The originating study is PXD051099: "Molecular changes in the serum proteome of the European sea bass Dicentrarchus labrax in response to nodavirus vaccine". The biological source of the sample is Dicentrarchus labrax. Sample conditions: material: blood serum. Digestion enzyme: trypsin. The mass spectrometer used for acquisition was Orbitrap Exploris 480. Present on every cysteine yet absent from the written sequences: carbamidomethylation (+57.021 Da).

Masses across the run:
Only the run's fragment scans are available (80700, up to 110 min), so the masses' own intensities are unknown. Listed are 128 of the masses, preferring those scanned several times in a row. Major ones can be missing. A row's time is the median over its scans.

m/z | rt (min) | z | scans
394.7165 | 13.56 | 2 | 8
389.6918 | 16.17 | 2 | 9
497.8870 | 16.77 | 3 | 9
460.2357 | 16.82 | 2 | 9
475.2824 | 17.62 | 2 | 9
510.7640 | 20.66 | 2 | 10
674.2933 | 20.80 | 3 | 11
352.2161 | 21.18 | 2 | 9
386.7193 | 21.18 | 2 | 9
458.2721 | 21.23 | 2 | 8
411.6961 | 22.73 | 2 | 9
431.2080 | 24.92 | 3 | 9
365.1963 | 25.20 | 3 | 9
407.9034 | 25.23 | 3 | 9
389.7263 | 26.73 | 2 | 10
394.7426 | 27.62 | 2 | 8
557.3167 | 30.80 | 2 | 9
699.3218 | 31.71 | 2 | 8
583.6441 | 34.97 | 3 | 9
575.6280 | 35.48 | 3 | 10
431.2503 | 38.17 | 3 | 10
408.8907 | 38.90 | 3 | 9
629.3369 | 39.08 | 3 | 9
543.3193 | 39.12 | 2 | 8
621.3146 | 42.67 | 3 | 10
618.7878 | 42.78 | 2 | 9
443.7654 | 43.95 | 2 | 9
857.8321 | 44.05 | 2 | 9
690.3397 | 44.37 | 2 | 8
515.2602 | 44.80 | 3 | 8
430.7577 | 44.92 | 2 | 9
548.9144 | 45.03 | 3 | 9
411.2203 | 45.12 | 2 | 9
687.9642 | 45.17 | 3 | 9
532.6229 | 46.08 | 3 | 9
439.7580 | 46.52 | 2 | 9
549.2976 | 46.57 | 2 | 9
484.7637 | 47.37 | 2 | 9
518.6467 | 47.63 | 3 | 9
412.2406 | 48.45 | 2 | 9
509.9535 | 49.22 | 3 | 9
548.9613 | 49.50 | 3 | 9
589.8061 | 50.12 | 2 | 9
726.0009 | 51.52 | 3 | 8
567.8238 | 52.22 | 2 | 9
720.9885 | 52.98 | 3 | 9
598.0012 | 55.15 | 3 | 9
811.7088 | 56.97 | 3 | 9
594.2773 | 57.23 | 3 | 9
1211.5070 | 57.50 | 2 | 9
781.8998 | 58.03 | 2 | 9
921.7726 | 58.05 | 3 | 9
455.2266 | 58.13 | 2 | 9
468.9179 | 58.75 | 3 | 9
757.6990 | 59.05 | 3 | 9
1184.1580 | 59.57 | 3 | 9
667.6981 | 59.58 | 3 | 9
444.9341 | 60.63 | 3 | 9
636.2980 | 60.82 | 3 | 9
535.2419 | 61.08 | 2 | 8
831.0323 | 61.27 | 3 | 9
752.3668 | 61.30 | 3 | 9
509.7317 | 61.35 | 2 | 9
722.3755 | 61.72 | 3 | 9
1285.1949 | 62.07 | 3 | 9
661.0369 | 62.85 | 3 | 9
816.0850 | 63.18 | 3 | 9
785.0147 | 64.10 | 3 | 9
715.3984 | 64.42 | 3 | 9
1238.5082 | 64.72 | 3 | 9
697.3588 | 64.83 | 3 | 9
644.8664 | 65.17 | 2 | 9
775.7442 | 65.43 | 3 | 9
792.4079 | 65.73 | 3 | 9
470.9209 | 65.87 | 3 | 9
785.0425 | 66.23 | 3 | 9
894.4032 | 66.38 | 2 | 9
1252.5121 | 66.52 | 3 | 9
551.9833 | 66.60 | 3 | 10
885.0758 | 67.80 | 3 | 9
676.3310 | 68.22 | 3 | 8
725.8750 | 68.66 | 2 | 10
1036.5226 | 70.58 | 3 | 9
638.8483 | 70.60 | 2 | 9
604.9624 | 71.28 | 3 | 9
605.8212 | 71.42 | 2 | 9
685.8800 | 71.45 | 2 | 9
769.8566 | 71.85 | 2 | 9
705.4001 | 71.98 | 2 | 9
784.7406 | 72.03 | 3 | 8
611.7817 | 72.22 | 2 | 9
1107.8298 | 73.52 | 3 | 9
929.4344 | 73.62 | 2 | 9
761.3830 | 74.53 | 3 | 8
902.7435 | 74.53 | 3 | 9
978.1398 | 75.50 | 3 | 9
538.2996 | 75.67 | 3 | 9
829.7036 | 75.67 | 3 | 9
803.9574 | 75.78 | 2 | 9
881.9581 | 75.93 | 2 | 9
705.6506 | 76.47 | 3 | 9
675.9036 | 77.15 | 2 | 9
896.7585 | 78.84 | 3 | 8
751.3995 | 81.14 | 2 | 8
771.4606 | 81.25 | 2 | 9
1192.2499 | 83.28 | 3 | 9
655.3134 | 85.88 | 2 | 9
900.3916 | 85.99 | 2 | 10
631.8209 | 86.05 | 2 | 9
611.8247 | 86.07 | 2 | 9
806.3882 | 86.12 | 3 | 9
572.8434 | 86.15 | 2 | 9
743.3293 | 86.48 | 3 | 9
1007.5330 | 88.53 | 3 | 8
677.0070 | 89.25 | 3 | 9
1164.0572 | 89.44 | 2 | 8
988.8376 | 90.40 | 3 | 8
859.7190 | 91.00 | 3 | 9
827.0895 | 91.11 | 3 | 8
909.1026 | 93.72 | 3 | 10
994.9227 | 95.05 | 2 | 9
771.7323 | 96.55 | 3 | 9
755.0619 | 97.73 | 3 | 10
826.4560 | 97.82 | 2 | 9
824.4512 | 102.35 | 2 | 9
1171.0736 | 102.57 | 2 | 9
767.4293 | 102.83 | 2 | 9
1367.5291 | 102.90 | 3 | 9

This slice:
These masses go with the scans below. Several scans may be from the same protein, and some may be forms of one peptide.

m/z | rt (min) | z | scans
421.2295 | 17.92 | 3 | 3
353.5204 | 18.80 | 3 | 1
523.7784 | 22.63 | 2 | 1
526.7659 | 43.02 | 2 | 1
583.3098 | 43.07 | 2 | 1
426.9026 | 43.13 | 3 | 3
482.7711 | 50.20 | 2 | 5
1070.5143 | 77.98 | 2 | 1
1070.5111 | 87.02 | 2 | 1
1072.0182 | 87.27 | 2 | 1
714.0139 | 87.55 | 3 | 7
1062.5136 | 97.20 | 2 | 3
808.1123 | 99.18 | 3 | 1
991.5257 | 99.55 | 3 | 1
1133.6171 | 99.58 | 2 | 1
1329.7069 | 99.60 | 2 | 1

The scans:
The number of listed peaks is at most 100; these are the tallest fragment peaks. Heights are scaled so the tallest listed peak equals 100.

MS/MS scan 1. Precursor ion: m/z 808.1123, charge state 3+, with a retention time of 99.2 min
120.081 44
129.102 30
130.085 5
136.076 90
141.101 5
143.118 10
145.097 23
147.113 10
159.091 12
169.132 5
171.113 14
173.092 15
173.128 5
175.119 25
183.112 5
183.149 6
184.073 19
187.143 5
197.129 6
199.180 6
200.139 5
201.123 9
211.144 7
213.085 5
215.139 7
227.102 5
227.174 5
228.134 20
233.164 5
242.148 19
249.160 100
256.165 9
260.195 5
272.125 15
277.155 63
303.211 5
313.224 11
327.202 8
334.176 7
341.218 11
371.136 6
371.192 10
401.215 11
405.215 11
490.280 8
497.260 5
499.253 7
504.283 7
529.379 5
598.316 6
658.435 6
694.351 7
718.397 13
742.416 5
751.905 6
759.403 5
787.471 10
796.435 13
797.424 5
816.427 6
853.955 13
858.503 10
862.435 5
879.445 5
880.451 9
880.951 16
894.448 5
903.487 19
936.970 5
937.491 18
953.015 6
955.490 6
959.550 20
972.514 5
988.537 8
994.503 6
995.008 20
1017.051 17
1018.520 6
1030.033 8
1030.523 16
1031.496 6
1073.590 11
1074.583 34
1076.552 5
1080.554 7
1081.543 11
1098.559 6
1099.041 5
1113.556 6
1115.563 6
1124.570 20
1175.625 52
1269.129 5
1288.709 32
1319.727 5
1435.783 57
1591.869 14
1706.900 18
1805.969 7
Proposed peptides:
1. IYLGAVVDGVFLTDTAEELLKR	99%
Source protein: Carboxylic ester hydrolase (ces3, A0A8C4HKP1)
Explained peaks:
175.119 → y1+
303.211 → y2+
529.379 → y4+
658.435 → y5+
787.471 → y6+
858.503 → y7+
959.550 → y8+
1074.583 → y9+
1175.625 → y10+
1288.709 → y11+
1435.783 → y12+
718.397 → y12++
1591.869 → y14+
796.435 → y14++
1706.900 → y15+
853.955 → y15++
1805.969 → y16+
903.487 → y16++
953.015 → y17++
988.537 → y18++
1017.051 → y19++
1073.590 → y20++
277.155 → b2+
200.139 → y3-NH3++
759.403 → y13-NH3++
249.160 → a2+
143.118 → internal LG-CO
145.097 → internal TA-CO
171.113 → internal LG
173.092 → internal TA
187.143 → internal LT-CO
197.129 → internal LT-H2O
199.180 → internal LL-CO
215.139 → internal LT
227.174 → internal LL
228.134 → internal GAV
242.148 → internal LGA
272.125 → internal VDG
327.202 → internal GAVV
334.176 → internal YLG
341.218 → internal LGAV
371.192 → internal VVDG
405.215 → internal YLGA
120.081 → imm(F)
136.076 → imm(Y)

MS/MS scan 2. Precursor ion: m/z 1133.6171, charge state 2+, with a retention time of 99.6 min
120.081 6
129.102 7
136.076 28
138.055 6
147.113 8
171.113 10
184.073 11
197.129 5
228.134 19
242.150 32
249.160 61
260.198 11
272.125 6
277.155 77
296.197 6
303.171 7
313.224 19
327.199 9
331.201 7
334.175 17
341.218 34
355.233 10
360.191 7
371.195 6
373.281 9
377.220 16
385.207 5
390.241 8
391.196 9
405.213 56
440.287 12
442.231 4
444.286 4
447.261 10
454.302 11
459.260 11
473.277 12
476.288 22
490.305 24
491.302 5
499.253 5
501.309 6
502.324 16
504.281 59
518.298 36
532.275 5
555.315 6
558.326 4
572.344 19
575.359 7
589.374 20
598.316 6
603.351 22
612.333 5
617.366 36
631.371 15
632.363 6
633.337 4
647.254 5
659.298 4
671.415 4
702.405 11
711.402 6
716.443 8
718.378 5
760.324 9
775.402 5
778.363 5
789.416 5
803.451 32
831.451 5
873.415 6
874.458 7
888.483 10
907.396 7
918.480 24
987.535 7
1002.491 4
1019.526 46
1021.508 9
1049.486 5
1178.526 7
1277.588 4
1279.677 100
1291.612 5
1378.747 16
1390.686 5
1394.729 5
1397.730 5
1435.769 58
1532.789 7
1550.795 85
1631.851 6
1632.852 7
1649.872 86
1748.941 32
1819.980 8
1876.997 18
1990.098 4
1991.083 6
Against scan 1, the neutral mass is about 156.10 Da lighter. The peaks in common include scan 1's b2+. Shifted by that mass: that scan's y2+ to 147.113 (y1+ here), y4+ to 373.281 (y3+ here), y6+ to 631.371 (y5+ here), y7+ to 702.405 (y6+ here), y8+ to 803.451 (y7+ here).
Proposed peptides:
1. IYLGAVVDGVFLTDTAEELLK	99%
Source protein: Carboxylic ester hydrolase (ces3, A0A8C4HKP1)
Explained peaks:
147.113 → y1+
260.198 → y2+
373.281 → y3+
502.324 → y4+
631.371 → y5+
702.405 → y6+
803.451 → y7+
918.480 → y8+
1019.526 → y9+
1279.677 → y11+
1378.747 → y12+
1435.769 → y13+
1550.795 → y14+
1649.872 → y15+
1748.941 → y16+
1819.980 → y17+
1876.997 → y18+
277.155 → b2+
390.241 → b3+
447.261 → b4+
518.298 → b5+
617.366 → b6+
888.483 → b9+
129.102 → y1-H2O+
1002.491 → y9-NH3+
1532.789 → y14-H2O+
1631.851 → y15-H2O+
1632.852 → y15-NH3+
249.160 → a2+
490.305 → a5+
589.374 → a6+
171.113 → internal LG
228.134 → internal GAV
242.150 → internal LGA
272.125 → internal VDG
334.175 → internal YLG
341.218 → internal LGAV
371.195 → internal VVDG
385.207 → internal AVVD
405.213 → internal YLGA
120.081 → imm(F)
136.076 → imm(Y)

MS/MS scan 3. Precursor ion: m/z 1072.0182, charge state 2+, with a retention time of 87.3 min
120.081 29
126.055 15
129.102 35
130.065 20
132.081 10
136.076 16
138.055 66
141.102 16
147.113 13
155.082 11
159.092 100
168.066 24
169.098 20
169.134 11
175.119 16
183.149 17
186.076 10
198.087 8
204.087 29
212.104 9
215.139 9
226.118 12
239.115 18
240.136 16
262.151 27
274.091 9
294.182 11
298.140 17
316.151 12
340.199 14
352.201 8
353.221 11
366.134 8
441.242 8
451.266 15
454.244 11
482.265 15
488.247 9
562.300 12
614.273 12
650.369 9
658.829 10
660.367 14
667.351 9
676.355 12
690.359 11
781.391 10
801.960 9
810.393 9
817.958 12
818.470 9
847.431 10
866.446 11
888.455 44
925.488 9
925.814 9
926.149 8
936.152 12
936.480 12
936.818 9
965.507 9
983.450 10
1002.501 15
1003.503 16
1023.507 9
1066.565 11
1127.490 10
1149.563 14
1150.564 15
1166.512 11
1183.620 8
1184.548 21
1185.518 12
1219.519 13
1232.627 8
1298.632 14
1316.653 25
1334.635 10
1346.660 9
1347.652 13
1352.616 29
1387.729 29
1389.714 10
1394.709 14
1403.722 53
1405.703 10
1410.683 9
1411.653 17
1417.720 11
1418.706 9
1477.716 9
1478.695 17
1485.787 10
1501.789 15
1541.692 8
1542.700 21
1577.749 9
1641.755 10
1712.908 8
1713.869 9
Proposed peptides:
1. ESVLAVMNM(+15.99)FNPTGASSVNR isolated at M+3	55%
2. ESVLAVM(+15.99)NMFNPTGASSVNR isolated at M+3	35%
The site of the modification is ambiguous.
Source protein: Carboxylic ester hydrolase (ces3, A0A8C4HKP1)
Explained peaks (first sequence):
175.119 → y1+
562.300 → y5+
690.359 → y7+
888.455 → y9+
1002.501 → y10+
1149.563 → y11+
1541.692 → y14+
316.151 → b3+
298.140 → b3-H2O+
482.265 → b5-H2O+
120.081 → imm(F)
1003.503 → y10+ M+1
1150.564 → y11+ M+1
1542.700 → y14+ M+1

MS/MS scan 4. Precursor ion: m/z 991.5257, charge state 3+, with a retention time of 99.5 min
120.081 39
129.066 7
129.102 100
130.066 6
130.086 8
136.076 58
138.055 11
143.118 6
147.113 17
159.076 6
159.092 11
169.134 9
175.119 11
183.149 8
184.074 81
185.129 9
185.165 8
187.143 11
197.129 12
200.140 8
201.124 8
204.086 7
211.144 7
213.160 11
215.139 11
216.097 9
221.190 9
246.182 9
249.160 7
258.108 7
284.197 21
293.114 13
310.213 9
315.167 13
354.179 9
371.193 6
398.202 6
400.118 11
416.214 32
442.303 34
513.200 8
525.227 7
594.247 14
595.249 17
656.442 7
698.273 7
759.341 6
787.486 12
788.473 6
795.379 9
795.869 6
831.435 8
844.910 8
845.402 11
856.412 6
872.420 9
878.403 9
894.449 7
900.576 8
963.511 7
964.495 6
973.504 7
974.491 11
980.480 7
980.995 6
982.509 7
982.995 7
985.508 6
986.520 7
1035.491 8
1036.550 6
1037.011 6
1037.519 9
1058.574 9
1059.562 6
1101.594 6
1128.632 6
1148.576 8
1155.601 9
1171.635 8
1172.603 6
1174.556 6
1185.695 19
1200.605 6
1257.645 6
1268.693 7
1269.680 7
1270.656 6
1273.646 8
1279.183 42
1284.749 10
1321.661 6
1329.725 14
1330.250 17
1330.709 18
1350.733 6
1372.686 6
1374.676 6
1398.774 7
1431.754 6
Proposed peptides:
1. DAKTPEEIRDGFTEVVGDLLMTLPVVK	99%
Source protein: Carboxylic ester hydrolase (ces3, A0A8C4HKP1)
Explained peaks:
147.113 → y1+
246.182 → y2+
442.303 → y4+
656.442 → y6+
787.486 → y7+
1185.695 → y11+
1284.749 → y12+
1279.183 → y23++
1329.725 → y24++
315.167 → b3+
416.214 → b4+
795.379 → b14++
844.910 → b15++
894.449 → b16++
980.480 → b18++
1037.011 → b19++
129.102 → y1-H2O+
130.086 → y1-NH3+
1036.550 → y19-NH3++
1270.656 → y23-NH3++
398.202 → b4-H2O+
1200.605 → b22-H2O++
1257.645 → b23-NH3++
159.076 → a2+
310.213 → internal LPV
371.193 → internal VVGD
120.081 → imm(F)
1037.519 → b19++ M+1

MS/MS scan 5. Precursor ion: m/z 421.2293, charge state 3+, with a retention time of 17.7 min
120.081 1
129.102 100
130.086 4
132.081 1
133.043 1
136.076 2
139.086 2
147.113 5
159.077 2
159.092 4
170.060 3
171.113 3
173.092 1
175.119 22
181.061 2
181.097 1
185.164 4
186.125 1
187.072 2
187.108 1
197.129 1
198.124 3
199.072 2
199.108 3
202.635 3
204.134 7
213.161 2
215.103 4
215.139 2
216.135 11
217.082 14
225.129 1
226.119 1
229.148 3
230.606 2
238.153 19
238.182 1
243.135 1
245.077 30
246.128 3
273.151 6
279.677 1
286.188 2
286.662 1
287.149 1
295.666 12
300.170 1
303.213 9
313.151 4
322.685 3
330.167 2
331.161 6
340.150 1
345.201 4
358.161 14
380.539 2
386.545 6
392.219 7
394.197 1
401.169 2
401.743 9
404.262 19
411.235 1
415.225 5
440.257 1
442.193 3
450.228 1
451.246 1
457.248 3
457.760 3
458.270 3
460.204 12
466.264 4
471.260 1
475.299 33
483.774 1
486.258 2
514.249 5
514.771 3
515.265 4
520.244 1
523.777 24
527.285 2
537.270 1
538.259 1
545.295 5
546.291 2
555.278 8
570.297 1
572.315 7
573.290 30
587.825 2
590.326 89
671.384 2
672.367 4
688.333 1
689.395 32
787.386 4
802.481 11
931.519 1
Proposed peptides:
1. SKDELVDATKR	99%
Source protein: Carboxylic ester hydrolase (ces3, A0A8C4HKP1)
Explained peaks:
175.119 → y1+
303.213 → y2+
404.262 → y3+
202.635 → y3++
475.299 → y4+
238.153 → y4++
590.326 → y5+
295.666 → y5++
689.395 → y6+
345.201 → y6++
802.481 → y7+
401.743 → y7++
931.519 → y8+
466.264 → y8++
523.777 → y9++
587.825 → y10++
392.219 → y10+++
216.135 → b2+
331.161 → b3+
460.204 → b4+
230.606 → b4++
573.290 → b5+
287.149 → b5++
787.386 → b7+
394.197 → b7++
286.188 → y2-NH3+
458.270 → y4-NH3+
229.148 → y4-H2O++
572.315 → y5-H2O+
286.662 → y5-H2O++
671.384 → y6-H2O+
514.771 → y9-H2O++
515.265 → y9-NH3++
198.124 → b2-H2O+
199.108 → b2-NH3+
313.151 → b3-H2O+
442.193 → b4-H2O+
555.278 → b5-H2O+
545.295 → a5+
415.225 → parent-H2O+++
159.077 → internal DA-CO
173.092 → internal AT
185.164 → internal LV-CO
187.072 → internal DA
187.108 → internal VD-CO
213.161 → internal LV
215.103 → internal VD
215.139 → internal EL-CO
217.082 → internal DE-CO
243.135 → internal EL
245.077 → internal DE
340.150 → internal DEL-H2O
358.161 → internal DEL
486.258 → internal KDEL

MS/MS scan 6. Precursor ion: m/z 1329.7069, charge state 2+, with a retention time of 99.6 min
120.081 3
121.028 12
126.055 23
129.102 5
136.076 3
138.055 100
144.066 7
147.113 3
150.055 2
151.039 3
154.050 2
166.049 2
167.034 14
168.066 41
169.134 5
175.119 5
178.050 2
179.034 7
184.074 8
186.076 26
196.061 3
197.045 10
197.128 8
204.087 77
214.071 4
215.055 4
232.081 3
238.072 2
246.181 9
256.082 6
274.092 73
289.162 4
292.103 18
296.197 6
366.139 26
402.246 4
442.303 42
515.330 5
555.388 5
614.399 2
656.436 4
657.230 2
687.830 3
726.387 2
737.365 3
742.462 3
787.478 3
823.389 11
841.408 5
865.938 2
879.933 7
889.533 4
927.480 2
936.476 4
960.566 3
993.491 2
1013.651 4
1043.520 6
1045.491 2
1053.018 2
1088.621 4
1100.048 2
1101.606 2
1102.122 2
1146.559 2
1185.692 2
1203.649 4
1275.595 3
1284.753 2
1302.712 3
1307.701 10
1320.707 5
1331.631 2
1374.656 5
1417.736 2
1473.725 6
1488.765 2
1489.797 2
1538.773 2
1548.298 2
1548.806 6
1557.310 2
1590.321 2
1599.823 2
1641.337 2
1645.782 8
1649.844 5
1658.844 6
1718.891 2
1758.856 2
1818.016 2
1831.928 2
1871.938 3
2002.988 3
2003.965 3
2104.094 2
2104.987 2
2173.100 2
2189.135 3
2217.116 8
Against scan 4, this peptide measures about 314.16 Da lighter. Recurring here: scan 4's y1+, y2+, y4+, y6+, y7+, y11+ and y12+. Shifted by that mass, divided by the ion's charge: that scan's b15++ to 687.830 (b12++ here), b16++ to 737.365 (b13++ here), b18++ to 823.389 (b15++ here), b19++ to 879.933 (b16++ here).
Proposed peptides:
1. TPEEIRDGFTEVVGDLLMTLPVVK	98%
Source protein: Carboxylic ester hydrolase (ces3, A0A8C4HKP1)
Explained peaks:
147.113 → y1+
246.181 → y2+
442.303 → y4+
555.388 → y5+
656.436 → y6+
787.478 → y7+
1013.651 → y9+
1185.692 → y11+
1284.753 → y12+
1818.016 → y17+
1101.606 → y20++
726.387 → b6+
841.408 → b7+
1045.491 → b9+
1275.595 → b11+
1374.656 → b12+
687.830 → b12++
1473.725 → b13+
737.365 → b13++
1645.782 → b15+
823.389 → b15++
1758.856 → b16+
879.933 → b16++
1871.938 → b17+
936.476 → b17++
2002.988 → b18+
2217.116 → b20+
129.102 → y1-H2O+
927.480 → b17-H2O++
993.491 → b18-NH3++
1043.520 → b19-H2O++
1100.048 → b20-H2O++
1320.707 → parent-H2O++
296.197 → internal PVV
120.081 → imm(F)

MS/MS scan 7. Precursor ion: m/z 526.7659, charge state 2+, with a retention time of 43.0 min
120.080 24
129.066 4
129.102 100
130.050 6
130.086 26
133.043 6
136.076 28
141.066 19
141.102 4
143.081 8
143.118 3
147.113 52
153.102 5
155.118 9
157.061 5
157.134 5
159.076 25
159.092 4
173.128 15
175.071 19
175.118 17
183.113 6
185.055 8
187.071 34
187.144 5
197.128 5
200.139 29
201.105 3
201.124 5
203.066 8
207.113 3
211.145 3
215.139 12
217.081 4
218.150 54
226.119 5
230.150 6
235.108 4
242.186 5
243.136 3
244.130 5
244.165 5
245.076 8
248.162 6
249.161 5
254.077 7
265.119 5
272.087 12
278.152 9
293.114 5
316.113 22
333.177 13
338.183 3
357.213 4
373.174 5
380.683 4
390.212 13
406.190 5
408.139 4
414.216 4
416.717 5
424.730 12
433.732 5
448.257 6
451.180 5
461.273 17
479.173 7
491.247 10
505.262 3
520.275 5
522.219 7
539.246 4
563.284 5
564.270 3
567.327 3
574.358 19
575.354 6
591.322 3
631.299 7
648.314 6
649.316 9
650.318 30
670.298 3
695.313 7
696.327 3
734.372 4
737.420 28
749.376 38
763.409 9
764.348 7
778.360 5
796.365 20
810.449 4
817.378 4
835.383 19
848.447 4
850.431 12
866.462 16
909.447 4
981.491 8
Proposed peptides:
1. ADEYLKDAK	99%
Source protein: Carboxylic ester hydrolase (ces3, A0A8C4HKP1)
Explained peaks:
147.113 → y1+
218.150 → y2+
333.177 → y3+
461.273 → y4+
574.358 → y5+
737.420 → y6+
866.462 → y7+
433.732 → y7++
981.491 → y8+
491.247 → y8++
187.071 → b2+
316.113 → b3+
479.173 → b4+
835.383 → b7+
129.102 → y1-H2O+
130.086 → y1-NH3+
200.139 → y2-H2O+
201.124 → y2-NH3+
848.447 → y7-H2O+
424.730 → y7-H2O++
817.378 → b7-H2O+
159.076 → a2+
451.180 → a4+
357.213 → internal LKD
408.139 → internal DEY
520.275 → internal YLKD
136.076 → imm(Y)

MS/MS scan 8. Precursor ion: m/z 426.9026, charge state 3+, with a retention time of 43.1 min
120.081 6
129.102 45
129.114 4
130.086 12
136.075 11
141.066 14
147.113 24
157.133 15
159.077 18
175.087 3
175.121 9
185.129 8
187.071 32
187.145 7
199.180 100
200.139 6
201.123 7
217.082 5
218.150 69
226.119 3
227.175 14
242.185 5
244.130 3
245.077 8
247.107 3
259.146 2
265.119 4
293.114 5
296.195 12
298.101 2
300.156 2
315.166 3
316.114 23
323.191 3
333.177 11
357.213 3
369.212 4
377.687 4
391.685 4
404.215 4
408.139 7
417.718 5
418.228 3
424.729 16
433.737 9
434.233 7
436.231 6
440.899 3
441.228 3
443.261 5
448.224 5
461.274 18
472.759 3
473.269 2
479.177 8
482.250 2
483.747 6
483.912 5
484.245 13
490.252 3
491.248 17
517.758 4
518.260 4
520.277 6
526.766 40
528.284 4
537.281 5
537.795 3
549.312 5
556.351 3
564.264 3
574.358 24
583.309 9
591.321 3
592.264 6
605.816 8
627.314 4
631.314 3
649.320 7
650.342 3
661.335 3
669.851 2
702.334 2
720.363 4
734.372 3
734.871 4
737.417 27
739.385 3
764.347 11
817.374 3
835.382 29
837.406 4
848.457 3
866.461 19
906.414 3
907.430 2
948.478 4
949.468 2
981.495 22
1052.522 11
Compared with scan 7, this peptide measures about 226.17 Da heavier. The peaks in common include scan 7's y3+, y4+, y5+, y6+, y7+, y7++, y8+ and y8++.
Proposed peptides:
1. LIADEYLKDAK	99%
Source protein: Carboxylic ester hydrolase (ces3, A0A8C4HKP1)
Explained peaks:
147.113 → y1+
218.150 → y2+
333.177 → y3+
461.274 → y4+
574.358 → y5+
737.417 → y6+
369.212 → y6++
866.461 → y7+
433.737 → y7++
981.495 → y8+
491.248 → y8++
1052.522 → y9+
526.766 → y9++
583.309 → y10++
227.175 → b2+
129.102 → y1-H2O+
130.086 → y1-NH3+
200.139 → y2-H2O+
201.123 → y2-NH3+
315.166 → y3-H2O+
443.261 → y4-H2O+
556.351 → y5-H2O+
848.457 → y7-H2O+
424.729 → y7-H2O++
517.758 → y9-H2O++
199.180 → a2+
157.133 → internal IA-CO
159.077 → internal AD-CO
185.129 → internal IA
187.071 → internal AD
217.082 → internal DE-CO
242.185 → internal LK
244.130 → internal KD
245.077 → internal DE
265.119 → internal EY-CO
293.114 → internal EY
298.101 → internal ADE-H2O
300.156 → internal IAD
316.114 → internal ADE
357.213 → internal LKD
408.139 → internal DEY
479.177 → internal ADEY
520.277 → internal YLKD
136.075 → imm(Y)
518.260 → y9-H2O++ M+1

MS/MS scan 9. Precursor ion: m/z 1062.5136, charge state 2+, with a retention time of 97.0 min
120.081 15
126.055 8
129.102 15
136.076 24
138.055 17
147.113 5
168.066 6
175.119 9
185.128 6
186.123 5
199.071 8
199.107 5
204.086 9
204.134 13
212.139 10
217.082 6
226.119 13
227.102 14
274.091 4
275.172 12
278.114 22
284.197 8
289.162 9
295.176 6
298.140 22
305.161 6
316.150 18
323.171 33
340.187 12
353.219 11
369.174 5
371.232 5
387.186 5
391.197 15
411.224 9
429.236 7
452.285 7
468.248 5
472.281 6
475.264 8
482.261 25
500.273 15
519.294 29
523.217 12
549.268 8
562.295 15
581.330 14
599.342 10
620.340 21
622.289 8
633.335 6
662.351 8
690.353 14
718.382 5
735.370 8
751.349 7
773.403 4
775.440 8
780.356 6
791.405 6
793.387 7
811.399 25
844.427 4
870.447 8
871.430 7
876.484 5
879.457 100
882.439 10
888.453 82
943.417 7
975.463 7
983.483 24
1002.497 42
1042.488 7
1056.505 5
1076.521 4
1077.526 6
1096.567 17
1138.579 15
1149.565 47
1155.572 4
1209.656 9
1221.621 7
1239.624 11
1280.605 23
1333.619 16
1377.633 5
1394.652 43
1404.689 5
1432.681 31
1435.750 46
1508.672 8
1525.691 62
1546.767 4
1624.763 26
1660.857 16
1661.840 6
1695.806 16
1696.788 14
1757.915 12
Proposed peptides:
1. ESVLAVMNMFNPTGASSVNR	99%
Source protein: Carboxylic ester hydrolase (ces3, A0A8C4HKP1)
Explained peaks:
175.119 → y1+
289.162 → y2+
475.264 → y4+
562.295 → y5+
633.335 → y6+
690.353 → y7+
791.405 → y8+
888.453 → y9+
1002.497 → y10+
1149.565 → y11+
1280.605 → y12+
1394.652 → y13+
1525.691 → y14+
1624.763 → y15+
1695.806 → y16+
217.082 → b2+
316.150 → b3+
429.236 → b4+
500.273 → b5+
599.342 → b6+
844.427 → b8+
975.463 → b9+
1333.619 → b12+
870.447 → y9-H2O+
871.430 → y9-NH3+
1377.633 → y13-NH3+
1508.672 → y14-NH3+
199.071 → b2-H2O+
298.140 → b3-H2O+
411.224 → b4-H2O+
482.261 → b5-H2O+
581.330 → b6-H2O+
472.281 → a5+
185.128 → internal LA
199.107 → internal PT
284.197 → internal VLA
371.232 → internal SVLA
120.081 → imm(F)

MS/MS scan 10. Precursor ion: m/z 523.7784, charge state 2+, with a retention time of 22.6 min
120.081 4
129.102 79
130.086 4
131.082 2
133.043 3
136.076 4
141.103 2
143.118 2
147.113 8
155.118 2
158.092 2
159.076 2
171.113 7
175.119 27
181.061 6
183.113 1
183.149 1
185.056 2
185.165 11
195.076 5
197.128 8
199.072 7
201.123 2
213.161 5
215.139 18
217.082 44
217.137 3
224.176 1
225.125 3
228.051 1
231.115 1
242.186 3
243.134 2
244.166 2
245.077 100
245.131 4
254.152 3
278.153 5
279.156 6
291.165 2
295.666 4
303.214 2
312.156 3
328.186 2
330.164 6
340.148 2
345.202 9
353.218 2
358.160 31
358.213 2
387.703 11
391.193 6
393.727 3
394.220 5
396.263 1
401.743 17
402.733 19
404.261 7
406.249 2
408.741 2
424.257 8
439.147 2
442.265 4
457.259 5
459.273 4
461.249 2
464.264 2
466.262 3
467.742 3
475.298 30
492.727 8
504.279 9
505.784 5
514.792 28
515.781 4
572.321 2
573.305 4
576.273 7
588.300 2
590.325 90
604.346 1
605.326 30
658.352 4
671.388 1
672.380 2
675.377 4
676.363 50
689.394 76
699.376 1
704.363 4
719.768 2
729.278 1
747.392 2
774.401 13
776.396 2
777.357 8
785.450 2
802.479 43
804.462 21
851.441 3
Against scan 5, this peptide measures about 215.12 Da lighter. Recurring here: scan 5's y4+, y5+, y5++, y6+, y6++, y7+, y7++ and y8++. Shifted by that mass: scan 5's b4+ to 245.077 (b2+ here), b5+ to 358.160 (b3+ here).
Proposed peptides:
1. DELVDATKR	99%
Source protein: Carboxylic ester hydrolase (ces3, A0A8C4HKP1)
Explained peaks:
175.119 → y1+
303.214 → y2+
404.261 → y3+
475.298 → y4+
590.325 → y5+
295.666 → y5++
689.394 → y6+
345.202 → y6++
802.479 → y7+
401.743 → y7++
466.262 → y8++
245.077 → b2+
358.160 → b3+
158.092 → y1-NH3+
572.321 → y5-H2O+
671.388 → y6-H2O+
785.450 → y7-NH3+
457.259 → y8-H2O++
340.148 → b3-H2O+
217.082 → a2+
330.164 → a3+
185.165 → internal LV-CO
213.161 → internal LV
215.139 → internal EL-CO
225.125 → internal EL-H2O
243.134 → internal EL
328.186 → internal LVD

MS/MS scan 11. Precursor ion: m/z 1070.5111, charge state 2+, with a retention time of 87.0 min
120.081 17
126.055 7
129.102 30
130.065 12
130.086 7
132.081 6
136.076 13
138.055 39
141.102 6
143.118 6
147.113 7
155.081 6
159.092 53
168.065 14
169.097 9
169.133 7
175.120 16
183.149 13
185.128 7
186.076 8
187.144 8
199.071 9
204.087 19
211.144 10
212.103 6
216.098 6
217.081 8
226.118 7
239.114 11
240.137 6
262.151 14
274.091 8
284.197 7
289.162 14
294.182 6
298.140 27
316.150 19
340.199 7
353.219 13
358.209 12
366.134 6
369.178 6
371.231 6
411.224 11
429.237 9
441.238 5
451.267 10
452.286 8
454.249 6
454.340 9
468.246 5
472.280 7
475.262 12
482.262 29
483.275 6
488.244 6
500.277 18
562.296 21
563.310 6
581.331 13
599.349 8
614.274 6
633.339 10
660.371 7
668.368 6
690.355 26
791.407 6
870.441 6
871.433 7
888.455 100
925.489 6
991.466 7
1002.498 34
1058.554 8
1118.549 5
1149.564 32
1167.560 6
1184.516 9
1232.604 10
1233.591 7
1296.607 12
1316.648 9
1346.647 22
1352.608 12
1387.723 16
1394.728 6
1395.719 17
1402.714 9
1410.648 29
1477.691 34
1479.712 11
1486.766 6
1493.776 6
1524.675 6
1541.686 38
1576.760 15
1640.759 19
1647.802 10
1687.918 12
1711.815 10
Compared with scan 9, the neutral mass is about 15.99 Da heavier. Shared peaks include scan 9's y4+, y5+, y6+, y7+, y8+, y9+, y10+ and y11+. Shifted by that mass: that scan's b9+ to 991.466, y12+ to 1296.607, y13+ to 1410.648, y14+ to 1541.686, y15+ to 1640.759.
Proposed peptides:
1. ESVLAVMNM(+15.99)FNPTGASSVNR	99%
Source protein: Carboxylic ester hydrolase (ces3, A0A8C4HKP1)
Explained peaks:
175.120 → y1+
289.162 → y2+
475.262 → y4+
562.296 → y5+
633.339 → y6+
690.355 → y7+
791.407 → y8+
888.455 → y9+
1002.498 → y10+
1149.564 → y11+
1296.607 → y12+
1410.648 → y13+
1541.686 → y14+
1640.759 → y15+
1711.815 → y16+
217.081 → b2+
316.150 → b3+
429.237 → b4+
500.277 → b5+
599.349 → b6+
991.466 → b9+
870.441 → y9-H2O+
871.433 → y9-NH3+
1232.604 → y12-CH4SO+
1346.647 → y13-CH4SO+
1477.691 → y14-CH4SO+
1524.675 → y14-NH3+
1576.760 → y15-CH4SO+
1647.802 → y16-CH4SO+
199.071 → b2-H2O+
298.140 → b3-H2O+
411.224 → b4-H2O+
482.262 → b5-H2O+
581.331 → b6-H2O+
472.280 → a5+
185.128 → internal LA
212.103 → internal NP
216.098 → internal GAS
284.197 → internal VLA
371.231 → internal SVLA
120.081 → imm(F)

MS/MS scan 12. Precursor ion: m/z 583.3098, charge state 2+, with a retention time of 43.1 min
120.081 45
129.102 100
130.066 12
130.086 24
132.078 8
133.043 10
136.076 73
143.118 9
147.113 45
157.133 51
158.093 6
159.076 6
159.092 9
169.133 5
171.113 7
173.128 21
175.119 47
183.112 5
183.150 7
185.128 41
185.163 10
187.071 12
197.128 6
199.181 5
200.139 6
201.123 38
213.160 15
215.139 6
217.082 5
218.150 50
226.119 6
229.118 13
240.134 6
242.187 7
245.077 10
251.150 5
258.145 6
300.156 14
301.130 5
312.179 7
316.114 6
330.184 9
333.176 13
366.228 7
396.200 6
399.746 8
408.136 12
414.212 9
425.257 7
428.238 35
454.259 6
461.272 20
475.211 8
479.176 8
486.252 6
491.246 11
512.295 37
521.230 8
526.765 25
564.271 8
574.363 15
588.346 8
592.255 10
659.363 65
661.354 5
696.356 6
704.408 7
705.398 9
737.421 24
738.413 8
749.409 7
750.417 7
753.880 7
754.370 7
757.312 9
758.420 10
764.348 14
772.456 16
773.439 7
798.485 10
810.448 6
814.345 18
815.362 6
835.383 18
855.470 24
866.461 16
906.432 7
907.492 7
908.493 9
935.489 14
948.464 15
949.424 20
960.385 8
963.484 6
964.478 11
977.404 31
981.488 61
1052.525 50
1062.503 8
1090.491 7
Against scan 8, the neutral mass is about 113.08 Da lighter. The peaks in common include that scan's y3+, y4+, y6+, y7+, y8+, y8++, y9+ and y9++.
Proposed peptides:
1. IADEYLKDAK	99%
Source protein: Carboxylic ester hydrolase (ces3, A0A8C4HKP1)
Explained peaks:
147.113 → y1+
218.150 → y2+
333.176 → y3+
461.272 → y4+
737.421 → y6+
866.461 → y7+
981.488 → y8+
491.246 → y8++
1052.525 → y9+
526.765 → y9++
185.128 → b2+
300.156 → b3+
592.255 → b5+
948.464 → b8+
129.102 → y1-H2O+
130.086 → y1-NH3+
200.139 → y2-H2O+
201.123 → y2-NH3+
963.484 → y8-H2O+
157.133 → a2+
316.114 → internal ADE
408.136 → internal DEY
479.176 → internal ADEY
136.076 → imm(Y)

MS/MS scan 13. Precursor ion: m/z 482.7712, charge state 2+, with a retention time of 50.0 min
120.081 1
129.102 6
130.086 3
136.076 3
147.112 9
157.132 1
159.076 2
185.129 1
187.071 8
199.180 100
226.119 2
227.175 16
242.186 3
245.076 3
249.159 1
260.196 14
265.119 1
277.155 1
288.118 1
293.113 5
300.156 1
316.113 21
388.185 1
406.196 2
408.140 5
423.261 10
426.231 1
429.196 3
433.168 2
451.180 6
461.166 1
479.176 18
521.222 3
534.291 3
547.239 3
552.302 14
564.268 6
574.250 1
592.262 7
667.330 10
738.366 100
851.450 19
Compared with scan 8, the neutral mass is about 314.16 Da lighter. The peaks in common include scan 8's b2+ and y1+. Moved by the same mass: that scan's y5+ to 260.196 (y2+ here), y6+ to 423.261 (y3+ here), y7+ to 552.302 (y4+ here), y8+ to 667.330 (y5+ here), y9+ to 738.366 (y6+ here).
Proposed peptides:
1. LIADEYLK	99%
Source protein: Carboxylic ester hydrolase (ces3, A0A8C4HKP1)
Explained peaks:
147.112 → y1+
260.196 → y2+
423.261 → y3+
552.302 → y4+
667.330 → y5+
738.366 → y6+
851.450 → y7+
426.231 → y7++
227.175 → b2+
129.102 → y1-H2O+
130.086 → y1-NH3+
242.186 → y2-H2O+
534.291 → y4-H2O+
199.180 → a2+
157.132 → internal IA-CO
159.076 → internal AD-CO
185.129 → internal IA
187.071 → internal AD
245.076 → internal DE
249.159 → internal YL-CO
265.119 → internal EY-CO
277.155 → internal YL
293.113 → internal EY
300.156 → internal IAD
316.113 → internal ADE
388.185 → internal EYL-H2O
406.196 → internal EYL
408.140 → internal DEY
429.196 → internal IADE
479.176 → internal ADEY
521.222 → internal DEYL
136.076 → imm(Y)

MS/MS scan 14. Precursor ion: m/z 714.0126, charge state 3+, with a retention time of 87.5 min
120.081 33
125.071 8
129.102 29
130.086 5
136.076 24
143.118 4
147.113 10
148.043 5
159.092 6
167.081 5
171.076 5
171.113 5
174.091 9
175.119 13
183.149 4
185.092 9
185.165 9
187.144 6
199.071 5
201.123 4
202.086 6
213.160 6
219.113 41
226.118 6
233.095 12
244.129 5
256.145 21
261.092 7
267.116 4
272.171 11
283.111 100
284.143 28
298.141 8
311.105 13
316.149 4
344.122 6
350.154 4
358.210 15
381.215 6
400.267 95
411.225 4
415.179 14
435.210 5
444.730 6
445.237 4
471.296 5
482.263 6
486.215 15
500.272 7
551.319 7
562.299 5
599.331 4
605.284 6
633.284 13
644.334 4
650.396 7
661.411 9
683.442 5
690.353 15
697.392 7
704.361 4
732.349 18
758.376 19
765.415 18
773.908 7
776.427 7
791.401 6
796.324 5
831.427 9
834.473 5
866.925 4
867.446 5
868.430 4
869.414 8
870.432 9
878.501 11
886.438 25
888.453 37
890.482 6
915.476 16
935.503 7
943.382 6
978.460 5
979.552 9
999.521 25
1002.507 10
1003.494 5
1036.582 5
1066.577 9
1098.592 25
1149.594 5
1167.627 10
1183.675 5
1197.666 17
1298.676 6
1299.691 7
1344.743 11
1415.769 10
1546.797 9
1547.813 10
The same neutral mass as scan 11, in a different charge state and at about the same time. Shared peaks include scan 11's b3+, b5+, y1+, y5+, y7+, y8+, y9+ and y10+.
Proposed peptides:
1. ESVLAVMNM(+15.99)FNPTGASSVNR	55%
2. ESVLAVM(+15.99)NMFNPTGASSVNR	35%
The site of the modification is ambiguous.
Source protein: Carboxylic ester hydrolase (ces3, A0A8C4HKP1)
Explained peaks (first sequence):
175.119 → y1+
562.299 → y5+
690.353 → y7+
791.401 → y8+
888.453 → y9+
444.730 → y9++
1002.507 → y10+
316.149 → b3+
500.272 → b5+
199.071 → b2-H2O+
298.141 → b3-H2O+
411.225 → b4-H2O+
482.263 → b5-H2O+
120.081 → imm(F)

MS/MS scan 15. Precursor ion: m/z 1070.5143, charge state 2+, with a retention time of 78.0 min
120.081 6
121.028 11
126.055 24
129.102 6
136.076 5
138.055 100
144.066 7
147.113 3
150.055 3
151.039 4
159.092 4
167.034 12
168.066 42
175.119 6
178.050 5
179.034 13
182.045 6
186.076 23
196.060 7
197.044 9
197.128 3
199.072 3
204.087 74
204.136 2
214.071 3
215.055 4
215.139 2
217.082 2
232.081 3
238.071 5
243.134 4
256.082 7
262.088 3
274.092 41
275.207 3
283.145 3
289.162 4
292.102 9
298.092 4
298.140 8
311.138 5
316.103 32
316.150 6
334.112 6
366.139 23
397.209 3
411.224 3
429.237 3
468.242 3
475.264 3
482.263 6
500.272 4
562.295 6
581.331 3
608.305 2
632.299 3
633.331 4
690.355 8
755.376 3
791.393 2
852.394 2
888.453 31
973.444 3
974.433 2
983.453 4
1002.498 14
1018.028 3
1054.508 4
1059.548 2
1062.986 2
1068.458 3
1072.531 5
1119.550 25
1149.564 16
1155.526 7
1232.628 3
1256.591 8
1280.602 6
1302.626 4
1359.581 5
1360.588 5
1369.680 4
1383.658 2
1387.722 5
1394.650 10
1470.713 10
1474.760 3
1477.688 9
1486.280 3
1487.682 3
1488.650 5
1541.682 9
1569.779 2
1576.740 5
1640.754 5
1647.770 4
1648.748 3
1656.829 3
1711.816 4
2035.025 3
Same precursor as scan 11, but 9 min earlier. A modification may sit on another residue here, which would move the fragments between the two sites. Recurring here: scan 11's y6+, y7+, y8+, y9+, y10+, y11+, y14+ and y15+.
Proposed peptides:
1. ESVLAVM(+15.99)NMFNPTGASSVNR	99%
Source protein: Carboxylic ester hydrolase (ces3, A0A8C4HKP1)
Explained peaks:
175.119 → y1+
289.162 → y2+
475.264 → y4+
562.295 → y5+
633.331 → y6+
690.355 → y7+
791.393 → y8+
888.453 → y9+
1002.498 → y10+
1149.564 → y11+
1280.602 → y12+
1394.650 → y13+
1541.682 → y14+
1640.754 → y15+
217.082 → b2+
316.150 → b3+
429.237 → b4+
500.272 → b5+
632.299 → y12-NH3++
1477.688 → y14-CH4SO+
199.072 → b2-H2O+
298.140 → b3-H2O+
411.224 → b4-H2O+
482.263 → b5-H2O+
581.331 → b6-H2O+
973.444 → b9-H2O+
974.433 → b9-NH3+
1647.770 → b16-H2O+
1648.748 → b16-NH3+
120.081 → imm(F)

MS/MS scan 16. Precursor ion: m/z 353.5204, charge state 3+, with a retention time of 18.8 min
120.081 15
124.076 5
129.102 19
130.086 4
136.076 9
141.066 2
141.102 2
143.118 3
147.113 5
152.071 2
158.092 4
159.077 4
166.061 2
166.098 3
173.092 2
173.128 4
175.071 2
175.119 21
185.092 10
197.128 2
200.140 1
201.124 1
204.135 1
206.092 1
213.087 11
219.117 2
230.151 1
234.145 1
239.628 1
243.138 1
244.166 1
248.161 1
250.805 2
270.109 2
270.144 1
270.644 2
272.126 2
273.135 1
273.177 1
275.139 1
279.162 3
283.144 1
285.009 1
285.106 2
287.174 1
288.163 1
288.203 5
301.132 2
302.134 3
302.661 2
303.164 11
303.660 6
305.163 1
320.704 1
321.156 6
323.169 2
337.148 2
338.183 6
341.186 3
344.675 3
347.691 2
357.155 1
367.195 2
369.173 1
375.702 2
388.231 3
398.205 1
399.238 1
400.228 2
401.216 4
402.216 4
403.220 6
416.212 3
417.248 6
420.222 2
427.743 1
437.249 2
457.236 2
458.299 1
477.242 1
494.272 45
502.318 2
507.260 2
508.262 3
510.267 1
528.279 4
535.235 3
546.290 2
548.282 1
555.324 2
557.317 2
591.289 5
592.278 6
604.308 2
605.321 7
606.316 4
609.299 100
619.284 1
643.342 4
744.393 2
Proposed peptides:
1. DAKTPEEIR	90%
Source protein: Carboxylic ester hydrolase (ces3, A0A8C4HKP1)
Explained peaks:
175.119 → y1+
288.203 → y2+
417.248 → y3+
546.290 → y4+
643.342 → y5+
744.393 → y6+
416.212 → b4+
158.092 → y1-NH3+
399.238 → y3-H2O+
528.279 → y4-H2O+
427.743 → y7-H2O++
398.205 → b4-H2O+
159.077 → a2+
287.174 → a3+

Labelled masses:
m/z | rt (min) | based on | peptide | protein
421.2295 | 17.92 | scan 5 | SKDELVDATKR | ces3
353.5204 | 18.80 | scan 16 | DAKTPEEIR | ces3
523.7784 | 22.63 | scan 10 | DELVDATKR | ces3
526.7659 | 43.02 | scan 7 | ADEYLKDAK | ces3
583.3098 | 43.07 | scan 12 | IADEYLKDAK | ces3
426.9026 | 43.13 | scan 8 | LIADEYLKDAK | ces3
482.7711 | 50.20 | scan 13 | LIADEYLK | ces3
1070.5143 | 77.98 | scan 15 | ESVLAVM(+15.99)NMFNPTGASSVNR | ces3
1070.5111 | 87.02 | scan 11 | ESVLAVMNM(+15.99)FNPTGASSVNR | ces3
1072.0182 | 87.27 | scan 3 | ESVLAVMNM(+15.99)FNPTGASSVNR isolated at M+3 (site uncertain) | ces3
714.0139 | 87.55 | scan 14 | ESVLAVMNM(+15.99)FNPTGASSVNR (site uncertain) | ces3
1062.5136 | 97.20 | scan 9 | ESVLAVMNMFNPTGASSVNR | ces3
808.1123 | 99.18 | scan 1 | IYLGAVVDGVFLTDTAEELLKR | ces3
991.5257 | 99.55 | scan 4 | DAKTPEEIRDGFTEVVGDLLMTLPVVK | ces3
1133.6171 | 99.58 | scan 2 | IYLGAVVDGVFLTDTAEELLK | ces3
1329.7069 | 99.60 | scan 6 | TPEEIRDGFTEVVGDLLMTLPVVK | ces3

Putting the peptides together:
- Scans 1, 2, 3, 4, 5, 6, 7, 8, 9, 10, 11, 12, 13, 14, 15 and 16: 12 peptides of Carboxylic ester hydrolase (ces3, A0A8C4HKP1). These scans cover residues 291-301, 304-325 and 362-416 of its 558 residues.